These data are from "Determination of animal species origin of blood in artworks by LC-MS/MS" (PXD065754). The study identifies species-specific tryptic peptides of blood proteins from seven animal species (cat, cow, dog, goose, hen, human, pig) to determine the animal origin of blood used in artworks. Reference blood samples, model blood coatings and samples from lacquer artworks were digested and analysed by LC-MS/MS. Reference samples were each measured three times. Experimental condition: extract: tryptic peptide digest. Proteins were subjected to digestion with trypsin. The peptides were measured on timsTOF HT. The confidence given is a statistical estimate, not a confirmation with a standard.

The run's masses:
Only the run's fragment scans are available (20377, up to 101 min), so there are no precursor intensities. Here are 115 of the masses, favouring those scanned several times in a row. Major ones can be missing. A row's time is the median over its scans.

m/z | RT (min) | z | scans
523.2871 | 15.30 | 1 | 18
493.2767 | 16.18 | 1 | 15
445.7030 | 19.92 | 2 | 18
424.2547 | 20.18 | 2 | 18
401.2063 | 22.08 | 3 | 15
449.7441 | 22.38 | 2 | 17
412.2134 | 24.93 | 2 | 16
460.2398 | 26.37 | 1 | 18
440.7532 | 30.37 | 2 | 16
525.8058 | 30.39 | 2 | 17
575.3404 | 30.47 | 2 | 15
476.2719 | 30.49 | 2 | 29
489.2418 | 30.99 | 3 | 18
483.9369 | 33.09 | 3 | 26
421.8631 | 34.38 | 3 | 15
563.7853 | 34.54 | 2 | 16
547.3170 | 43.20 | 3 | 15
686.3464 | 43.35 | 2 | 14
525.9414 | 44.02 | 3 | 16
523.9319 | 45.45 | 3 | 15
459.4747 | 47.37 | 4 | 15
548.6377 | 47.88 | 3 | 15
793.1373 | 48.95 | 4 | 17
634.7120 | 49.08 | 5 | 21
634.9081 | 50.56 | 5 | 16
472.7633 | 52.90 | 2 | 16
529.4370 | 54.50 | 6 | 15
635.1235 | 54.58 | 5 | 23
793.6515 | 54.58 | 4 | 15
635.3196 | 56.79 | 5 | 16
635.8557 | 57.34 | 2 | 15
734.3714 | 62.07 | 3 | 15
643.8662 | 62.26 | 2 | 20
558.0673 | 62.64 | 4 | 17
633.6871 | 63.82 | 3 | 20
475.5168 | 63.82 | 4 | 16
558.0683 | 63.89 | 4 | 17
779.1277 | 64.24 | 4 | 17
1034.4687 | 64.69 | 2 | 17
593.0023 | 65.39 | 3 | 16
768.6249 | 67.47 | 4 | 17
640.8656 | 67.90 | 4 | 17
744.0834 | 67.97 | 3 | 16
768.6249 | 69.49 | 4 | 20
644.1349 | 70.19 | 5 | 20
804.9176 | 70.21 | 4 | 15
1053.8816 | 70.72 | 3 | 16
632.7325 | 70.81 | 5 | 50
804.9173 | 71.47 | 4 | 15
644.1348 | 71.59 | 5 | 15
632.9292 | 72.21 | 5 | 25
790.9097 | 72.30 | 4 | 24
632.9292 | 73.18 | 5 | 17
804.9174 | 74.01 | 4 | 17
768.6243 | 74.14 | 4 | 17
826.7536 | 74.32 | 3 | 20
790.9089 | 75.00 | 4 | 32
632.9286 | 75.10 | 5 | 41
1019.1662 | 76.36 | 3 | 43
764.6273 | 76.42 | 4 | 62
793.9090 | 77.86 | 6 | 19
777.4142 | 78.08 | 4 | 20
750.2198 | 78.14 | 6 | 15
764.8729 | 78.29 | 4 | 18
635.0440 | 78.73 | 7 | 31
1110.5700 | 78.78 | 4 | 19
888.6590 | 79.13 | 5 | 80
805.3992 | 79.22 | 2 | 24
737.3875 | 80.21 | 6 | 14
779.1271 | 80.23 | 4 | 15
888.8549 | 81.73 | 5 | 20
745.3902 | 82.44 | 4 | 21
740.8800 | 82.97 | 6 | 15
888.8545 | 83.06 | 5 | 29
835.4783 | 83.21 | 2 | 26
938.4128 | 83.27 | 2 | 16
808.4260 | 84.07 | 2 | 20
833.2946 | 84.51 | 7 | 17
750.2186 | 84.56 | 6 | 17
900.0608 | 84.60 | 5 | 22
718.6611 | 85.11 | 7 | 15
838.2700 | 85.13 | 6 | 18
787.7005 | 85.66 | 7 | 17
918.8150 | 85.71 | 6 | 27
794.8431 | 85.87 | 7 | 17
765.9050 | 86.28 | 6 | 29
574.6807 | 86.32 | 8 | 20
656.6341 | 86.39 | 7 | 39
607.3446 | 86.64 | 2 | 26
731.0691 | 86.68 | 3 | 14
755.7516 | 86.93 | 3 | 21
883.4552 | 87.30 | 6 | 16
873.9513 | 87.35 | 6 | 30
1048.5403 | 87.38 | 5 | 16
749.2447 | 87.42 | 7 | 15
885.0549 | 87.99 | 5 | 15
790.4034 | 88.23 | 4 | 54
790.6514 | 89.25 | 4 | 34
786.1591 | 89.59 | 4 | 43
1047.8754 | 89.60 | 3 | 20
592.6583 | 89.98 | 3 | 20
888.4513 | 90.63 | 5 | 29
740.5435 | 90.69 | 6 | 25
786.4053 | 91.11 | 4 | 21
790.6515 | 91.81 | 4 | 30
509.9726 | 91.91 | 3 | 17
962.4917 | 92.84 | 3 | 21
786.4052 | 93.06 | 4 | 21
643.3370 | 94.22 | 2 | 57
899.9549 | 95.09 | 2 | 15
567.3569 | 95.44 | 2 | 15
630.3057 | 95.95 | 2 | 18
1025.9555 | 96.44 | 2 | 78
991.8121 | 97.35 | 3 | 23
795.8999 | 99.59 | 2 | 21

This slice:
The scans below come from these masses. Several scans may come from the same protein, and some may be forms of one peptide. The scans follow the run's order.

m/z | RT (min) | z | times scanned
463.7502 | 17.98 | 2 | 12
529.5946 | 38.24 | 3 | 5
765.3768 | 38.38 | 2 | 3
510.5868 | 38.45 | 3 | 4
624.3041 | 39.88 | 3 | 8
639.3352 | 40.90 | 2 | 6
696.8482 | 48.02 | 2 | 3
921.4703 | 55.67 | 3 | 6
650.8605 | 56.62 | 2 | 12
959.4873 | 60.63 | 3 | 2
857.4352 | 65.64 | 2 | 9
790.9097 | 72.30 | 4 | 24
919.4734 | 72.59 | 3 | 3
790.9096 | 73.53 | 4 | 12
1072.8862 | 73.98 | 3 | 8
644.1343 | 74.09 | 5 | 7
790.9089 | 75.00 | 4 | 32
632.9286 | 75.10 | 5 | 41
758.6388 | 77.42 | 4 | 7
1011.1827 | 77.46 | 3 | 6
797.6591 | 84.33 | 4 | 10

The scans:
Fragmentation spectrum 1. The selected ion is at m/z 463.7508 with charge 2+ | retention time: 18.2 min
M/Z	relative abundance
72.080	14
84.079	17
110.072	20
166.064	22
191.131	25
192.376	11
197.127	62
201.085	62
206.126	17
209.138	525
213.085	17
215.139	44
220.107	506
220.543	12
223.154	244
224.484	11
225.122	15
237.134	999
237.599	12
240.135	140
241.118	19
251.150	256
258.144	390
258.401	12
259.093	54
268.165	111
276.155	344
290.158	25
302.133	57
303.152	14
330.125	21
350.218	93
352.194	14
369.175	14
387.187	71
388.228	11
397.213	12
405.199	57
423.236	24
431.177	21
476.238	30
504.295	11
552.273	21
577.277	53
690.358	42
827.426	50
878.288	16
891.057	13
Fragment assignments:
276.155  y2 +EK
405.199  y3 +E
476.238  y4 +A
577.277  y5 +T
690.358  y6 +L
827.426  y7 +H
237.134  b2 +VH
350.218  b3 +L
258.144  y2-H2O
387.187  y3-H2O
504.295  b5-H2O
209.138  a2
197.127  int. LT-H2O
201.085  int. AE
215.139  int. LT
223.154  int. HL-CO
251.150  int. HL
259.093  int. EE
302.133  int. TAE
352.194  int. HLT
423.236  int. HLTA
431.177  int. TAEE
72.080  immonium V
110.072  immonium H
Peptide: VHLTAEEK [99%]
From: Hemoglobin subunit beta (HBB, P60524, Canis lupus) (or a close relative)

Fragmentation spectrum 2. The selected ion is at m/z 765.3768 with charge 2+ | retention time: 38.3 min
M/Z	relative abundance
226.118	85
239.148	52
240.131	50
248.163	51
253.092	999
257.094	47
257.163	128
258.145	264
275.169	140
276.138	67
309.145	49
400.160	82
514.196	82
Fragment assignments:
275.169  y2 +QK
253.092  b2 +HD
400.160  b3 +F
514.196  b4 +N
257.163  y2-H2O
258.145  y2-NH3
226.118  int. PQ
Peptide: HDFNPQVQAAFQK [70%]
From: Hemoglobin subunit beta-A/B (HBB, P07412) (or a close relative), if the peptide is right

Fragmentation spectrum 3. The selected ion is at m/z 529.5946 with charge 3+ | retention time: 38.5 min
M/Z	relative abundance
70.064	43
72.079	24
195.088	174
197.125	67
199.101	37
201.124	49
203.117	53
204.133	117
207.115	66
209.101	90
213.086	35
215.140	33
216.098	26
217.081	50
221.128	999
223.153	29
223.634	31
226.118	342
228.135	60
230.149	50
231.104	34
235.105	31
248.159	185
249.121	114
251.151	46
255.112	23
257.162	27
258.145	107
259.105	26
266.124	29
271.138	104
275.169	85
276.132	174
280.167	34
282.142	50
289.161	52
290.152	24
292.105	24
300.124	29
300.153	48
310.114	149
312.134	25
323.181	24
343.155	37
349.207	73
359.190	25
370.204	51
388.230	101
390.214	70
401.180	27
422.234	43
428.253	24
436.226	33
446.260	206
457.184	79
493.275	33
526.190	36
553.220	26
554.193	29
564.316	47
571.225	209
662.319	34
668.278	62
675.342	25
Fragment assignments:
275.169  y2 +QK
422.234  y3 +F
493.275  y4 +A
564.316  y5 +A
195.088  b2 +GH
310.114  b3 +D
457.184  b4 +F
571.225  b5 +N
668.278  b6 +P
257.162  y2-H2O
258.145  y2-NH3
675.342  y6-NH3
292.105  b3-H2O
553.220  b5-H2O
554.193  b5-NH3
271.138  int. QAA
70.064  immonium P
72.079  immonium V
Peptide: GHDFNPQVQAAFQK [99%]
From: Hemoglobin subunit beta-A/B (HBB, P07412) (or a close relative)

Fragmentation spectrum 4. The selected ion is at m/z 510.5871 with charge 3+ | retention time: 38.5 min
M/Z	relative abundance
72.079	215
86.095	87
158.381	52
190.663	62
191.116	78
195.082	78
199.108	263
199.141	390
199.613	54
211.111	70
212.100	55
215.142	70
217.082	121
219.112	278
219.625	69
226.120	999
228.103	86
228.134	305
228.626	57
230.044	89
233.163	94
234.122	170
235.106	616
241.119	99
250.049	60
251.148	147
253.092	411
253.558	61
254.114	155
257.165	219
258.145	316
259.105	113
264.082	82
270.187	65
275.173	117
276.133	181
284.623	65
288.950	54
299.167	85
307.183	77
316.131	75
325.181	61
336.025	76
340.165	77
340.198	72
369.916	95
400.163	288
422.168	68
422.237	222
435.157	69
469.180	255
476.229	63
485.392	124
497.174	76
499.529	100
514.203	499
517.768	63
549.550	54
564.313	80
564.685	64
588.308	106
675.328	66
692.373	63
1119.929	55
Relative to scan 3, the neutral mass is about 57.02 Da lighter. The peaks in common include that scan's y2, y3 and y5. Moved by the same mass: scan 3's b3 to 253.092 (b2 here), b4 to 400.163 (b3 here), b5 to 514.203 (b4 here).
Fragment assignments:
275.173  y2 +QK
422.237  y3 +F
564.313  y5 +AA
692.373  y6 +Q
253.092  b2 +HD
400.163  b3 +F
514.203  b4 +N
258.145  y2-NH3
497.174  b4-NH3
72.079  immonium V
Peptide: HDFNPQVQAAFQK [99%]
From: Hemoglobin subunit beta-A/B (HBB, P07412) (or a close relative)

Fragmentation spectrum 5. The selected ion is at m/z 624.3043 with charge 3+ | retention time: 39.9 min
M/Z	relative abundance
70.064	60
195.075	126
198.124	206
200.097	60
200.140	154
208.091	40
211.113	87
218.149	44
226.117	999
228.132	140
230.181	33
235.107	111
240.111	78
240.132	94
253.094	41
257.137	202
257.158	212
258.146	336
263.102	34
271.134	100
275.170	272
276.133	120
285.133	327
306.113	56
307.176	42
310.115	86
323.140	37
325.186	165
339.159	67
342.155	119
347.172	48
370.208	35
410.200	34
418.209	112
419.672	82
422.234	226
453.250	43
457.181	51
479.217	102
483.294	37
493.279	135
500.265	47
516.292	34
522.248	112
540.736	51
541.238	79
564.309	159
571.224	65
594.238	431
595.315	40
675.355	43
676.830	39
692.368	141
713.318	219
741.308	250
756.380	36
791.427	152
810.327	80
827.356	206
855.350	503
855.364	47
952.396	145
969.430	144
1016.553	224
Compared with scan 3, this peptide measures about 284.13 Da heavier. The peaks in common include scan 3's y2, y3, y4 and y5. Shifted by that mass: that scan's b2 to 479.217 (b4 here), b3 to 594.238 (b5 here), b4 to 741.308 (b6 here), b5 to 855.350 (b7 here), b6 to 952.396 (b8 here).
Fragment assignments:
275.170  y2 +QK
422.234  y3 +F
493.279  y4 +A
564.309  y5 +A
692.368  y6 +Q
791.427  y7 +V
1016.553  y9 +PQ
285.133  b2 +HF
342.155  b3 +G
479.217  b4 +H
240.111  b4++
594.238  b5 +D
741.308  b6 +F
855.350  b7 +N
952.396  b8 +P
540.736  b9++ +Q
257.158  y2-H2O
258.146  y2-NH3
675.355  y6-NH3
500.265  y9-NH3++
756.380  y13-H2O++
419.672  b7-NH3++
257.137  a2
827.356  a7
198.124  int. PQ-CO
200.140  int. QV-CO
226.117  int. PQ
228.132  int. QV
235.107  int. DF-CO
253.094  int. HD
263.102  int. DF
276.133  int. FQ
310.115  int. GHD
325.186  int. PQV
347.172  int. AFQ
370.208  int. VQAA
418.209  int. QAAF
457.181  int. FGHD
595.315  int. PQVQAA
70.064  immonium P
Peptide: HFGHDFNPQVQAAFQK [99%]
From: Hemoglobin subunit beta-A/B (HBB, P07412) (or a close relative)

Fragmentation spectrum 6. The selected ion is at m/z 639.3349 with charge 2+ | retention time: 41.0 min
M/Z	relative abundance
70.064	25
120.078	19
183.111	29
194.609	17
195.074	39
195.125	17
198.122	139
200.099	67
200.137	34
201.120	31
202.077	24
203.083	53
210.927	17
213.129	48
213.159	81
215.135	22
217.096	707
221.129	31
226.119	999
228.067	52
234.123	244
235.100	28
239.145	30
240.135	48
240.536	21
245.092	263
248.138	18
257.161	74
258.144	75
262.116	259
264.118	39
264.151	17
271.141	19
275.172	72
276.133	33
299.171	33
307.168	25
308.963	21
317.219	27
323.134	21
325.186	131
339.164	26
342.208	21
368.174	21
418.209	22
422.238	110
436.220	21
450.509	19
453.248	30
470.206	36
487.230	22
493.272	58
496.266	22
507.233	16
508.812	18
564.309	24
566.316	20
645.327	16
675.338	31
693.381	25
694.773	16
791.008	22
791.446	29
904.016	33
Relative to scan 4, the neutral mass is about 252.08 Da lighter. Shared peaks include that scan's y2, y3 and y5. Shifted by that mass: that scan's b4 to 262.116 (b2 here).
Fragment assignments:
275.172  y2 +QK
422.238  y3 +F
493.272  y4 +A
564.309  y5 +A
791.446  y7 +VQ
262.116  b2 +FN
487.230  b4 +PQ
257.161  y2-H2O
258.144  y2-NH3
675.338  y6-NH3
245.092  b2-NH3
470.206  b4-NH3
234.123  a2
271.141  int. QAA
299.171  int. VQA
325.186  int. PQV
418.209  int. QAAF
70.064  immonium P
120.078  immonium F
Peptide: FNPQVQAAFQK [99%]
From: Hemoglobin subunit beta-A/B (HBB, P07412) (or a close relative)

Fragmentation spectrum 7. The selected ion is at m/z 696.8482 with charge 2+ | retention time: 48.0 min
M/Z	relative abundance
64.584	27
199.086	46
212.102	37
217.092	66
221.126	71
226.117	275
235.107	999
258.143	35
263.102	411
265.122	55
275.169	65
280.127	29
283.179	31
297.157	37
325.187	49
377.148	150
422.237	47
Against scan 6, this peptide measures about 115.03 Da heavier. Recurring here: scan 6's y2 and y3. Shifted by that mass: scan 6's b2 to 377.148 (b3 here).
Fragment assignments:
275.169  y2 +QK
422.237  y3 +F
263.102  b2 +DF
377.148  b3 +N
258.143  y2-NH3
235.107  a2
212.102  int. NP
226.117  int. PQ
325.187  int. PQV
Peptide: DFNPQVQAAFQK [50%]
From: Hemoglobin subunit beta-A/B (HBB, P07412) (or a close relative), if the peptide is right

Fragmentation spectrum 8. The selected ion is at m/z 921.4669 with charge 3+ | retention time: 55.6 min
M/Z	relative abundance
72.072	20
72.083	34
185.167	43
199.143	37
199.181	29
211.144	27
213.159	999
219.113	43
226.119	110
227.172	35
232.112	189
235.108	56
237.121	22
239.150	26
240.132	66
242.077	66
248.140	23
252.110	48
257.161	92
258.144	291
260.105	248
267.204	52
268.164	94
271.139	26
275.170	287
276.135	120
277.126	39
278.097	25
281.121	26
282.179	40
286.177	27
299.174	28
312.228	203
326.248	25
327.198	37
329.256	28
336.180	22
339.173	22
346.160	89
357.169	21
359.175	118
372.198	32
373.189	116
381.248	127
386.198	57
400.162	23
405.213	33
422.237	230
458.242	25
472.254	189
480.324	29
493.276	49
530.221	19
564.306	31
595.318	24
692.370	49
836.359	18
Relative to scan 5, the neutral mass is about 891.49 Da heavier. The peaks in common include that scan's y2, y3, y4, y5 and y6.
Fragment assignments:
275.170  y2 +QK
422.237  y3 +F
493.276  y4 +A
564.306  y5 +A
692.370  y6 +Q
213.159  b2 +VL
312.228  b3 +V
472.254  b4 +C(+57.02)
257.161  y2-H2O
258.144  y2-NH3
405.213  y3-NH3
185.167  a2
219.113  int. AF
226.119  int. PQ
232.112  int. VC(+57.02)-CO
248.140  int. FQ-CO
260.105  int. VC(+57.02)
271.139  int. QAA
276.135  int. FQ
346.160  int. AHH
359.175  int. VC(+57.02)V
373.189  int. LVC(+57.02)
400.162  int. HDF
595.318  int. PQVQAA
72.083  immonium V
Peptide: VLVC(+57.02)VLAHHFGHDFNPQVQAAFQK [90%]
From: Hemoglobin subunit beta-A/B (HBB, P07412) (or a close relative)

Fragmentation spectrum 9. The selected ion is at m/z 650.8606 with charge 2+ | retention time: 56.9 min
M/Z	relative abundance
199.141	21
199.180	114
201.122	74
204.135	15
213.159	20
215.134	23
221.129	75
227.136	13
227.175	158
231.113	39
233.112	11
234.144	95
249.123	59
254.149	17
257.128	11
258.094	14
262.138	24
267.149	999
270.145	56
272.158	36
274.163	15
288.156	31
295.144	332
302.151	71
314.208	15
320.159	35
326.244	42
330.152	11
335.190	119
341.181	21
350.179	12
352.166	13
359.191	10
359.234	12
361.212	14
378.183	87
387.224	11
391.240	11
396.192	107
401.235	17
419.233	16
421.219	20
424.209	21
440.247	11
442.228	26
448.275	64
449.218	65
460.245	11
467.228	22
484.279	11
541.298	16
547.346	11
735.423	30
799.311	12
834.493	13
Fragment assignments:
234.144  y2 +SK
335.190  y3 +T
448.275  y4 +L
547.346  y5 +V
735.423  y7 +ST
834.493  y8 +V
295.144  b2 +FF
396.192  b3 +T
467.228  b4 +A
378.183  b3-H2O
449.218  b4-H2O
267.149  a2
201.122  int. TV
213.159  int. VL
221.129  int. FT-CO
231.113  int. FT-H2O
249.123  int. FT
254.149  int. TAV-H2O
270.145  int. VST-H2O
272.158  int. TAV
288.156  int. VST
302.151  int. FTA-H2O
314.208  int. TVL
320.159  int. FTA
359.191  int. TAVS
387.224  int. VSTV
Peptide: FFTAVSTVLTSK [99%]
From: Globin domain-containing protein (A0A8C0S7S7, Canis lupus)

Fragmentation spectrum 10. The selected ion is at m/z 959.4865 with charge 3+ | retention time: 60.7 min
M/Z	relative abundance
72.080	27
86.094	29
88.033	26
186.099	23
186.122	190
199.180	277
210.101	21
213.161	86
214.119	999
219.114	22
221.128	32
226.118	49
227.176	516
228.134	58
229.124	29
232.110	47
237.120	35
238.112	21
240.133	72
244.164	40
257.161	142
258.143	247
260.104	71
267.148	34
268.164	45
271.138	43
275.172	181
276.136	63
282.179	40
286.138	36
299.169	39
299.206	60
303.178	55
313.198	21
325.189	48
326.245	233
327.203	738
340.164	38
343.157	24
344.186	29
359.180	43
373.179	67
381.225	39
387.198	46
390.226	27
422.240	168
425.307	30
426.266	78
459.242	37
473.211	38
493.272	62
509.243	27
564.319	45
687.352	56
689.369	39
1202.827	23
Relative to scan 8, this peptide measures about 114.06 Da heavier. The peaks in common include that scan's y2, y3, y4 and y5.
Fragment assignments:
275.172  y2 +QK
422.240  y3 +F
493.272  y4 +A
564.319  y5 +A
214.119  b2 +NV
327.203  b3 +L
426.266  b4 +V
257.161  y2-H2O
258.143  y2-NH3
186.122  a2
299.206  a3
213.161  int. VL
219.114  int. AF
226.118  int. PQ
228.134  int. QV
276.136  int. FQ
299.169  int. VQA
325.189  int. PQV
340.164  int. NPQ
72.080  immonium V
86.094  immonium L/I
Peptide: NVLVC(+57.02)VLAHHFGHDFNPQVQAAFQK [90%]
From: Hemoglobin subunit beta-A/B (HBB, P07412) (or a close relative)

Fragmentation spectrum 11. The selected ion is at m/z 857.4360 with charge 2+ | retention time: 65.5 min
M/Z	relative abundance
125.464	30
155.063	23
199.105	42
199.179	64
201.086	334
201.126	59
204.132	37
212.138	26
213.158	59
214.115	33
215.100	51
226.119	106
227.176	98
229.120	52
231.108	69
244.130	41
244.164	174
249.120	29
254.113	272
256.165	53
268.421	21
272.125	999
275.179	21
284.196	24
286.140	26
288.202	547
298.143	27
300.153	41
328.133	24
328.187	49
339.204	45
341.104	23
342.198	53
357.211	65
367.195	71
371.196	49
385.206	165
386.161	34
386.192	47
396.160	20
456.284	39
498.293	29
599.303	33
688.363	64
Fragment assignments:
288.202  y2 +LR
688.363  y6
201.086  b2 +EA
272.125  b3 +A
385.206  b4 +L
599.303  b6 +VD
254.113  b3-H2O
367.195  b4-H2O
244.130  a3
357.211  a4
213.158  int. LV
215.100  int. VD
229.120  int. VE
256.165  int. AAL
284.196  int. ALV
286.140  int. GVE
328.187  int. LVD
Peptide: EAALVDVVNDGVEDLR [45%]
From: glutathione transferase (GSTP1, A0ABI7Z468), if the peptide is right

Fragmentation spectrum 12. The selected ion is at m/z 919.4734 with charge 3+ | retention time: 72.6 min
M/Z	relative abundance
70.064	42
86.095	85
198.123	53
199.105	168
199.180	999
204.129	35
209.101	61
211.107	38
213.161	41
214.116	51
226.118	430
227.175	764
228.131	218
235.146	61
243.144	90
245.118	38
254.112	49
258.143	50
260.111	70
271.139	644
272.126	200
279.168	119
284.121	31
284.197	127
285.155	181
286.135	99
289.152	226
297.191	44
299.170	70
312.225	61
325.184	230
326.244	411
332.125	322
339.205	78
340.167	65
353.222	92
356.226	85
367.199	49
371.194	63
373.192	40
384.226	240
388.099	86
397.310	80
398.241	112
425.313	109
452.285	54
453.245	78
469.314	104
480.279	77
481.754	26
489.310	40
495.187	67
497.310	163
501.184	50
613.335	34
Fragment assignments:
289.152  y3 +QAA
613.335  y6 +PQV
227.175  b2 +LL
284.197  b3 +G
398.241  b4 +N
497.310  b5 +V
271.139  y3-H2O
272.126  y3-NH3
371.194  y4-NH3
480.279  b5-NH3
199.180  a2
469.314  a5
285.155  int. LGN
373.192  int. LVC(+57.02)
384.226  int. LGNV
453.245  int. PQVQ
70.064  immonium P
86.095  immonium L/I
Peptide: LLGNVLVC(+57.02)VLAHHFGHDFNPQVQAA [80%]
From: Hemoglobin subunit beta-A/B (HBB, P07412) (or a close relative), if the peptide is right

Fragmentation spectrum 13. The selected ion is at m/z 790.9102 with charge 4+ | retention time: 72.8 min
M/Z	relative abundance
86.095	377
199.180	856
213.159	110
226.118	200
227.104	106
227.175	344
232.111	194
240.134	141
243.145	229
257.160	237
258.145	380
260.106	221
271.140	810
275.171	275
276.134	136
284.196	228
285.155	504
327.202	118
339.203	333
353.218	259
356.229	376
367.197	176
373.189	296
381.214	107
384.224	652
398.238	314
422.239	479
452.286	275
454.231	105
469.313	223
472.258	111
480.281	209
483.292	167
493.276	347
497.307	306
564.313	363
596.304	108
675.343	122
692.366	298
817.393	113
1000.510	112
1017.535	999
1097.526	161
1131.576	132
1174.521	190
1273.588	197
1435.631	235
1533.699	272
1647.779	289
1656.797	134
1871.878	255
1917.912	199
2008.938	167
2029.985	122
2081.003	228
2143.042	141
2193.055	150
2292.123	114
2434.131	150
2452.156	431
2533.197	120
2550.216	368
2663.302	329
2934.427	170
Against scan 10, the neutral mass is about 284.17 Da heavier. The peaks in common include scan 10's y2, y3, y4 and y5.
Fragment assignments:
275.171  y2 +QK
422.239  y3 +F
493.276  y4 +A
564.313  y5 +A
692.366  y6 +Q
1017.535  y9 +PQ(+0.98)V
1131.576  y10 +N
1871.878  y16
2008.938  y17 +H
2193.055  y19 +LA
2292.123  y20 +V
2452.156  y21 +C(+57.02)
2934.427  y26
227.175  b2 +LL
284.196  b3 +G
398.238  b4 +N
497.307  b5 +V
257.160  y2-H2O
258.145  y2-NH3
675.343  y6-NH3
1000.510  y9-NH3
2434.131  y21-H2O
2533.197  y22-H2O
381.214  b4-NH3
480.281  b5-NH3
199.180  a2
469.313  a5
213.159  int. VL
227.104  int. PQ(+0.98)
232.111  int. VC(+57.02)-CO
260.106  int. VC(+57.02)
271.140  int. GNV
276.134  int. FQ
285.155  int. LGN
327.202  int. NVL
373.189  int. LVC(+57.02)
384.224  int. LGNV
454.231  int. PQ(+0.98)VQ
472.258  int. VLVC(+57.02)
596.304  int. PQ(+0.98)VQAA
86.095  immonium L/I
Peptide: LLGNVLVC(+57.02)VLAHHFGHDFNPQ(+0.98)VQAAFQK [90%]
From: Hemoglobin subunit beta-A/B (HBB, P07412) (or a close relative)

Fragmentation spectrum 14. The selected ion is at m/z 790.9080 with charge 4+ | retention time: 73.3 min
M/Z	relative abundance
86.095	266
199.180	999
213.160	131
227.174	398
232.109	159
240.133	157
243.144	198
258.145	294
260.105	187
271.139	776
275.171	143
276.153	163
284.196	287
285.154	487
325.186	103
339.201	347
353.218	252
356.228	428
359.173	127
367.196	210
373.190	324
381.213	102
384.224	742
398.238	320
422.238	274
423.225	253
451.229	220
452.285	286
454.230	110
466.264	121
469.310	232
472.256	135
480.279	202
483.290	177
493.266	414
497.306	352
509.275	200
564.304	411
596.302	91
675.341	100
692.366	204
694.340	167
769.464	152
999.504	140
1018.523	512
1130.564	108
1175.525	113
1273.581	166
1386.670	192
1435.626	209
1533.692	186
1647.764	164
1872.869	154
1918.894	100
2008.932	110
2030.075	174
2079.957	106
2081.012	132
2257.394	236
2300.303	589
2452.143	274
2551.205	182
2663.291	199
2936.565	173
Same precursor as scan 13 and at about the same time. The peaks in common include that scan's b4, b5, y2, y3, y5, y6, y17 and y21.
Fragment assignments:
275.171  y2 +QK
422.238  y3 +F
564.304  y5 +AA
692.366  y6 +Q
509.275  y9++ +PQ(+0.98)V
2008.932  y17
2079.957  y18 +A
2452.143  y21 +C(+57.02)VL
2551.205  y22 +V
227.174  b2 +LL
284.196  b3 +G
398.238  b4 +N
497.306  b5 +V
258.145  y2-NH3
675.341  y6-NH3
381.213  b4-NH3
480.279  b5-NH3
199.180  a2
469.310  a5
271.139  int. GNV
285.154  int. LGN
359.173  int. VC(+57.02)V
373.190  int. LVC(+57.02)
384.224  int. LGNV
454.230  int. PQ(+0.98)VQ
472.256  int. VLVC(+57.02)
596.302  int. PQ(+0.98)VQAA
86.095  immonium L/I
Peptide: LLGNVLVC(+57.02)VLAHHFGHDFNPQ(+0.98)VQAAFQK [85%]; LLGNVLVC(+57.02)VLAHHFGHDFN(+0.98)PQVQAAFQK [5%]
From: Hemoglobin subunit beta-A/B (HBB, P07412) (or a close relative)

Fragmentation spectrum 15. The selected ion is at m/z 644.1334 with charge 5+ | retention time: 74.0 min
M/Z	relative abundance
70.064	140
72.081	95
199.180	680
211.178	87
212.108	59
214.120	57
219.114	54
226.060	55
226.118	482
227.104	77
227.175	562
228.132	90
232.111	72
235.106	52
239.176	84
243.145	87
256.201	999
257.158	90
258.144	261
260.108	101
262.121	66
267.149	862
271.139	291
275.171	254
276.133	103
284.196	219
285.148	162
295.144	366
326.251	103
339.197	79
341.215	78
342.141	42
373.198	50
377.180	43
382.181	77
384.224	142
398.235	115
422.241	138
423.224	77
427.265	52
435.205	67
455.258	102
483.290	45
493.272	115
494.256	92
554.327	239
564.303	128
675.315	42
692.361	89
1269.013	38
Fragment assignments:
275.171  y2 +QK
422.241  y3 +F
493.272  y4 +A
564.303  y5 +A
692.361  y6 +Q
284.196  b2 +(+57.02)-LL
341.215  b3 +G
455.258  b4 +N
554.327  b5 +V
257.158  y2-H2O
258.144  y2-NH3
256.201  a2
427.265  a4
271.139  int. GNV
384.224  int. LGNV
70.064  immonium P
72.081  immonium V
Peptide: (+57.02)-LLGNVLVC(+57.02)VLAHHFGHDFNPQVQAAFQK [30%]
From: Hemoglobin subunit beta-A/B (HBB, P07412) (or a close relative), if the peptide is right

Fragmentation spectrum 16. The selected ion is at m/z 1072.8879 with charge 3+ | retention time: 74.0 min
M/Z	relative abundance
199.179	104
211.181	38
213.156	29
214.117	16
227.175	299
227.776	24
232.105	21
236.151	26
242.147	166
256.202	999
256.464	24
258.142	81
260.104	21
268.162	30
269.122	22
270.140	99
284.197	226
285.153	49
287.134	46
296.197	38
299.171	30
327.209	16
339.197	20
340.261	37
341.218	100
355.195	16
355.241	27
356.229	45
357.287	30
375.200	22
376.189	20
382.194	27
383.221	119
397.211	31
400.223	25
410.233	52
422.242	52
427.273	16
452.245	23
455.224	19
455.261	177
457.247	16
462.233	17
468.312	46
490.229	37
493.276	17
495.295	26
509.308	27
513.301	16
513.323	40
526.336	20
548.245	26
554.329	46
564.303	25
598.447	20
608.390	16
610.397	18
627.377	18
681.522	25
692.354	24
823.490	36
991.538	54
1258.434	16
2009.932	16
Fragment assignments:
422.242  y3 +FQK
493.276  y4 +A
284.197  b2 +(+57.02)-LL
341.218  b3 +G
455.261  b4 +N
554.329  b5 +V
258.142  y2-NH3
256.202  a2
526.336  a5
214.117  int. NV
260.104  int. VC(+57.02)
285.153  int. LGN
299.171  int. VQA
Peptide: (+57.02)-LLGNVLVC(+57.02)VLAHHFGHDFNPQVQAAFQK [35%]
From: Hemoglobin subunit beta-A/B (HBB, P07412) (or a close relative), if the peptide is right

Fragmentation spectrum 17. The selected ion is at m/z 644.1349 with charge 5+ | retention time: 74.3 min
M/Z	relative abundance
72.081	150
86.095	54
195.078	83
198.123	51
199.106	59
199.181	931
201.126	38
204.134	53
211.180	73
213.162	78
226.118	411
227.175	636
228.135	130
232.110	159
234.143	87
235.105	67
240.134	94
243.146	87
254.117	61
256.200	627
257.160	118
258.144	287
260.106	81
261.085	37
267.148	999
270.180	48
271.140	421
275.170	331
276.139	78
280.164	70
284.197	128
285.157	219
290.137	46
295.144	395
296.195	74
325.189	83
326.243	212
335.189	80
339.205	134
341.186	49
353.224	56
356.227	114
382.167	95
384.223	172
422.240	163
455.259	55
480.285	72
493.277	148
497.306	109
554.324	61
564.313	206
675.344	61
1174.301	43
Fragment assignments:
275.170  y2 +QK
422.240  y3 +F
493.277  y4 +A
564.313  y5 +A
227.175  b2 +LL
284.197  b3 +G
497.306  b5 +NV
257.160  y2-H2O
258.144  y2-NH3
675.344  y6-NH3
480.285  b5-NH3
199.181  a2
256.200  a3
198.123  int. PQ-CO
226.118  int. PQ
228.135  int. QV
232.110  int. VC(+57.02)-CO
260.106  int. VC(+57.02)
271.140  int. GNV
285.157  int. LGN
325.189  int. PQV
384.223  int. LGNV
72.081  immonium V
86.095  immonium L/I
Peptide: LLGNVLVC(+57.02)VLAH(+57.02)HFGHDFNPQVQAAFQK [5%]; LLGNVLVC(+57.02)VLAHH(+57.02)FGHDFNPQVQAAFQK [5%]; LLGNVLVC(+57.02)VLAHHFGH(+57.02)DFNPQVQAAFQK [5%]; LLGNVLVC(+57.02)VLAHHFGHD(+57.02)FNPQVQAAFQK [5%]
From: Hemoglobin subunit beta-A/B (HBB, P07412) (or a close relative), if the peptide is right

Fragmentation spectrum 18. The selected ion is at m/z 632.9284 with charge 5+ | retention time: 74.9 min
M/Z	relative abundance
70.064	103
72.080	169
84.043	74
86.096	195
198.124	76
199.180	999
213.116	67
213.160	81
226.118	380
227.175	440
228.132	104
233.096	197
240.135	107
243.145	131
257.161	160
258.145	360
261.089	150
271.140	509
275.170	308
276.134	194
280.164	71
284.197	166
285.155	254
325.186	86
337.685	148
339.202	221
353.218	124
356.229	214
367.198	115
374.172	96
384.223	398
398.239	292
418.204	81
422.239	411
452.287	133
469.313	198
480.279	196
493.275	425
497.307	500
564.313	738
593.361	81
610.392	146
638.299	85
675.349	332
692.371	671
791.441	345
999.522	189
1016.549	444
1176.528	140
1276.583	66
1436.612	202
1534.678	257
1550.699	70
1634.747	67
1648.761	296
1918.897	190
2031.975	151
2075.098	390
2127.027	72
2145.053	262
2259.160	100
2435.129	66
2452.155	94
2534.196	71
The same neutral mass as scan 14, at another charge, but 2 min later. A modification may sit on another residue here, which would move the fragments between the two sites. The peaks in common include scan 14's b3, b4, b5, y2, y3, y5, y6 and y21.
Fragment assignments:
275.170  y2 +QK
422.239  y3 +F
493.275  y4 +A
564.313  y5 +A
692.371  y6 +Q
791.441  y7 +V
1016.549  y9 +PQ
2452.155  y21
227.175  b2 +LL
284.197  b3 +G
398.239  b4 +N
497.307  b5 +V
610.392  b6 +L
2145.053  b19
257.161  y2-H2O
258.145  y2-NH3
675.349  y6-NH3
999.522  y9-NH3
2435.129  y21-NH3
2534.196  y22-NH3
480.279  b5-NH3
593.361  b6-NH3
199.180  a2
469.313  a5
198.124  int. PQ-CO
213.160  int. VL
226.118  int. PQ
228.132  int. QV
271.140  int. GNV
276.134  int. FQ
285.155  int. LGN
325.186  int. PQV
384.223  int. LGNV
70.064  immonium P
72.080  immonium V
84.043  immonium Q-NH3
86.096  immonium L/I
Peptide: LLGNVLVC(+57.02)VLAHHFGHDFN(+0.98)PQVQAAFQK [65%]; LLGNVLVC(+57.02)VLAHHFGHDFNPQVQAAFQK selected as M+1 [10%]
From: Hemoglobin subunit beta-A/B (HBB, P07412) (or a close relative), if the peptide is right

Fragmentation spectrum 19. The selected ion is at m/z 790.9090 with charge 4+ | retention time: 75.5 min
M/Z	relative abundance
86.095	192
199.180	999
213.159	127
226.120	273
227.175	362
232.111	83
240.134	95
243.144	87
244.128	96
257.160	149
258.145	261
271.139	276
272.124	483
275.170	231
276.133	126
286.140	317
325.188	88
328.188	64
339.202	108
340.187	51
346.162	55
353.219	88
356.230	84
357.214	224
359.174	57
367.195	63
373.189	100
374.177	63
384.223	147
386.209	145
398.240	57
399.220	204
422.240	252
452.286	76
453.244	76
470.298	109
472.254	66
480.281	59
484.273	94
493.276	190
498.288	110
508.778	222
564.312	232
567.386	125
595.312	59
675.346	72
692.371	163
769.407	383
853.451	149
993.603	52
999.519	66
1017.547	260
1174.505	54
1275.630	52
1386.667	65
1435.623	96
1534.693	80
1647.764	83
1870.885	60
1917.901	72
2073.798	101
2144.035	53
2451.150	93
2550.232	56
Same precursor as scan 14, but 2 min later. A modification may sit on another residue here, which would move the fragments between the two sites. The peaks in common include that scan's b2, y2, y3, y5 and y6.
Fragment assignments:
275.170  y2 +QK
422.240  y3 +F
493.276  y4 +A
564.312  y5 +A
692.371  y6 +Q
508.778  y9++ +PQV
1870.885  y16
2451.150  y21
2550.232  y22 +V
1275.630  y22++
227.175  b2 +LL
399.220  b4 +GN(+0.98)
498.288  b5 +V
257.160  y2-H2O
258.145  y2-NH3
675.346  y6-NH3
999.519  y9-NH3
480.281  b5-H2O
853.451  b8-NH3
199.180  a2
470.298  a5
213.159  int. VL
226.120  int. PQ
271.139  int. QAA
272.124  int. GN(+0.98)V
276.133  int. FQ
286.140  int. LGN(+0.98)
325.188  int. PQV
328.188  int. N(+0.98)VL
346.162  int. AHH
359.174  int. VC(+57.02)V
373.189  int. LVC(+57.02)
453.244  int. PQVQ
472.254  int. VLVC(+57.02)
86.095  immonium L/I
Peptide: LLGN(+0.98)VLVC(+57.02)VLAHHFGHDFNPQVQAAFQK [85%]
From: Hemoglobin subunit beta-A/B (HBB, P07412) (or a close relative)

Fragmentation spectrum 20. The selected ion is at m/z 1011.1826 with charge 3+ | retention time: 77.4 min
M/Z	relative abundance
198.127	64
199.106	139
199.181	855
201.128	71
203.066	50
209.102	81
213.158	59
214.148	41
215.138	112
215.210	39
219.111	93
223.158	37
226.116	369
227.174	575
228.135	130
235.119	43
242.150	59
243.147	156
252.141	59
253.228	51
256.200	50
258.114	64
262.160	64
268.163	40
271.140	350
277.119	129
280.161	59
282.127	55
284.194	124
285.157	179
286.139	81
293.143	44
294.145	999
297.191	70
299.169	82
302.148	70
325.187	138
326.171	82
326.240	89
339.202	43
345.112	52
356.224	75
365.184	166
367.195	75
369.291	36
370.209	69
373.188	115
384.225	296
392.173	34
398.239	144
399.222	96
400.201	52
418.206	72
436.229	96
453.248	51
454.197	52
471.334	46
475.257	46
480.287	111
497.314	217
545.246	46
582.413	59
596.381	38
Compared with scan 14, the neutral mass is about 129.08 Da lighter. Recurring here: that scan's b2, b3, b4 and b5.
Fragment assignments:
294.145  y2 +FQ
365.184  y3 +A
227.174  b2 +LL
284.194  b3 +G
398.239  b4 +N
497.314  b5 +V
277.119  y2-NH3
418.206  y4-H2O
480.287  b5-NH3
199.181  a2
256.200  a3
209.102  int. AH
213.158  int. VL
219.111  int. AF
226.116  int. PQ
228.135  int. QV
271.140  int. GNV
285.157  int. LGN
299.169  int. VQA
325.187  int. PQV
370.209  int. VQAA
373.188  int. LVC(+57.02)
384.225  int. LGNV
453.248  int. PQVQ
Peptide: LLGNVLVC(+57.02)VLAHHFGHDFNPQVQAAFQ [50%]
From: Hemoglobin subunit beta-A/B (HBB, P07412) (or a close relative), if the peptide is right

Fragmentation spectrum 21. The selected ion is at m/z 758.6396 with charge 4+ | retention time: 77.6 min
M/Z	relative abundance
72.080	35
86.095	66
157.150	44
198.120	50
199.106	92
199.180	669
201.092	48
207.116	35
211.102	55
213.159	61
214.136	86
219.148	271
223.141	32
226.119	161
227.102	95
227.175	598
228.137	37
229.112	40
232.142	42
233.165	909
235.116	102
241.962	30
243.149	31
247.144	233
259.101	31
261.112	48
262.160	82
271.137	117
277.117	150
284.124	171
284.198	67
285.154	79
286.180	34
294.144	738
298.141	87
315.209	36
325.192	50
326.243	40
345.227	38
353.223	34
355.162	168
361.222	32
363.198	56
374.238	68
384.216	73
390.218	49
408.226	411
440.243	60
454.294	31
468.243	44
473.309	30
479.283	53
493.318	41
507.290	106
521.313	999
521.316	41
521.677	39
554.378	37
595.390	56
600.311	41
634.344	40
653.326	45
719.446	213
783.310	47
Fragment assignments: no ion series assigned
Peptide: unassigned

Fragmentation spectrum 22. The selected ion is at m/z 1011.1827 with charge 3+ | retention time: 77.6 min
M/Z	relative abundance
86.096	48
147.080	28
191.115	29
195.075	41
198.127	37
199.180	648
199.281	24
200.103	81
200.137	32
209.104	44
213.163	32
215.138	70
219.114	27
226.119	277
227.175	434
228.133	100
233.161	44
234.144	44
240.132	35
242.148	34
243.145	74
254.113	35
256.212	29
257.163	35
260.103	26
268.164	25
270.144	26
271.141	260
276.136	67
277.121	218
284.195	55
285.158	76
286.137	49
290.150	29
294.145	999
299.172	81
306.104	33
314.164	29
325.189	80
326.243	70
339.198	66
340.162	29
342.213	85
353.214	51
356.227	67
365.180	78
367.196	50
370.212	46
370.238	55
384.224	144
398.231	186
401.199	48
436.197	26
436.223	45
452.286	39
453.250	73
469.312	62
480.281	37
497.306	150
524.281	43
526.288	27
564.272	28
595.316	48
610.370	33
Against scan 14, the neutral mass is about 129.08 Da lighter. The peaks in common include scan 14's b2, b3 and b5.
Fragment assignments:
294.145  y2 +FQ
365.180  y3 +A
436.223  y4 +A
564.272  y5 +Q
227.175  b2 +LL
284.195  b3 +G
497.306  b5 +NV
277.121  y2-NH3
480.281  b5-NH3
199.180  a2
469.312  a5
200.103  int. QA
200.137  int. QV-CO
209.104  int. AH
219.114  int. AF
226.119  int. PQ
228.133  int. QV
260.103  int. VC(+57.02)
271.141  int. GNV
290.150  int. AAF
299.172  int. VQA
340.162  int. NPQ
384.224  int. LGNV
524.281  int. PQVQA
595.316  int. PQVQAA
86.096  immonium L/I
Peptide: LLGNVLVC(+57.02)VLAHHFGHDFNPQVQAAFQ [80%]
From: Hemoglobin subunit beta-A/B (HBB, P07412) (or a close relative), if the peptide is right

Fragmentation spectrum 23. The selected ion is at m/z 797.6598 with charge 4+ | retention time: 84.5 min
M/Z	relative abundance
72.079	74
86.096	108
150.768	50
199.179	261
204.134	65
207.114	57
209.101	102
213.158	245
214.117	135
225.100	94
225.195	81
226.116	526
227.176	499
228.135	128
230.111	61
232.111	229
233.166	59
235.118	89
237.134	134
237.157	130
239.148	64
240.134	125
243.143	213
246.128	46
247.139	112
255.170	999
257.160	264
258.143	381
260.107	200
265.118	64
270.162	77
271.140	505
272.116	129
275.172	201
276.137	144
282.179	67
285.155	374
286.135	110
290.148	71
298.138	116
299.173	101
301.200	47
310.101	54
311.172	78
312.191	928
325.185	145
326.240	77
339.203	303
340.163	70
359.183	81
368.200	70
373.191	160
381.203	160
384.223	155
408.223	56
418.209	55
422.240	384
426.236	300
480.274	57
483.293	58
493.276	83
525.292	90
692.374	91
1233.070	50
Fragment assignments:
275.172  y2 +QK
422.240  y3 +F
493.276  y4 +A
247.139  y4++
692.374  y6 +QA
255.170  b2 +(+27.99)-LL
312.191  b3 +G
426.236  b4 +N
257.160  y2-H2O
258.143  y2-NH3
237.157  b2-H2O
408.223  b4-H2O
227.176  a2
271.140  int. GNV
285.155  int. LGN
290.148  int. AAF
299.173  int. VQA
325.185  int. PQV
340.163  int. NPQ
373.191  int. LVC(+57.02)
384.223  int. LGNV
418.209  int. QAAF
72.079  immonium V
86.096  immonium L/I
Peptide: (+27.99)-LLGNVLVC(+57.02)VLAHHFGHDFNPQVQAAFQK [35%]
From: Hemoglobin subunit beta-A/B (HBB, P07412) (or a close relative), if the peptide is right

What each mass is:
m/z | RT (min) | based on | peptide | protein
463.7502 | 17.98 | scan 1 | VHLTAEEK | HBB (or a close relative)
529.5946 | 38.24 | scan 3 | GHDFNPQVQAAFQK | HBB (or a close relative)
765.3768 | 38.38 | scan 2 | HDFNPQVQAAFQK (uncertain) | HBB (or a close relative), if the peptide is right
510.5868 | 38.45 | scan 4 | HDFNPQVQAAFQK | HBB (or a close relative)
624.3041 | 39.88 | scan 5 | HFGHDFNPQVQAAFQK | HBB (or a close relative)
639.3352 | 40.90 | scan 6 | FNPQVQAAFQK | HBB (or a close relative)
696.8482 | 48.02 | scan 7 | DFNPQVQAAFQK (uncertain) | HBB (or a close relative), if the peptide is right
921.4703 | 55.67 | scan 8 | VLVC(+57.02)VLAHHFGHDFNPQVQAAFQK | HBB (or a close relative)
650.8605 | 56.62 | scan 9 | FFTAVSTVLTSK | Globin domain-containing protein (A0A8C0S7S7)
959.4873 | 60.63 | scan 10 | NVLVC(+57.02)VLAHHFGHDFNPQVQAAFQK | HBB (or a close relative)
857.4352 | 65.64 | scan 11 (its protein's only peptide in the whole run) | EAALVDVVNDGVEDLR (only a guess) | GSTP1, if the peptide is right (rests on one peptide)
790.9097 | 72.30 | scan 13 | LLGNVLVC(+57.02)VLAHHFGHDFNPQ(+0.98)VQAAFQK | HBB (or a close relative)
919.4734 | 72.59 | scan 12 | LLGNVLVC(+57.02)VLAHHFGHDFNPQVQAA (uncertain) | HBB (or a close relative), if the peptide is right
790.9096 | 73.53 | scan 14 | LLGNVLVC(+57.02)VLAHHFGHDFNPQ(+0.98)VQAAFQK (site uncertain) | HBB (or a close relative)
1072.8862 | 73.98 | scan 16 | (+57.02)-LLGNVLVC(+57.02)VLAHHFGHDFNPQVQAAFQK (only a guess) | HBB (or a close relative), if the peptide is right
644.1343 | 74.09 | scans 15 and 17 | (+57.02)-LLGNVLVC(+57.02)VLAHHFGHDFNPQVQAAFQK (only a guess) | HBB (or a close relative), if the peptide is right
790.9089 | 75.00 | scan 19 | LLGN(+0.98)VLVC(+57.02)VLAHHFGHDFNPQVQAAFQK | HBB (or a close relative)
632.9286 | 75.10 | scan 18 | LLGNVLVC(+57.02)VLAHHFGHDFN(+0.98)PQVQAAFQK (uncertain) | HBB (or a close relative), if the peptide is right
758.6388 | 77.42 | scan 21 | not assigned | -
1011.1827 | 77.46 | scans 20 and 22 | LLGNVLVC(+57.02)VLAHHFGHDFNPQVQAAFQ (uncertain) | HBB (or a close relative), if the peptide is right
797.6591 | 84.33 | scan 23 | (+27.99)-LLGNVLVC(+57.02)VLAHHFGHDFNPQVQAAFQK (only a guess) | HBB (or a close relative), if the peptide is right

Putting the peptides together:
- Scans 3, 4, 5, 6, 8, 10, 13, 14 and 19: 7 peptides of Hemoglobin subunit beta-A/B (HBB, P07412). These scans cover residues 105-132 of its 146 residues. Scans 2, 7, 12, 15, 16, 17, 18, 20, 22 and 23 may belong here too.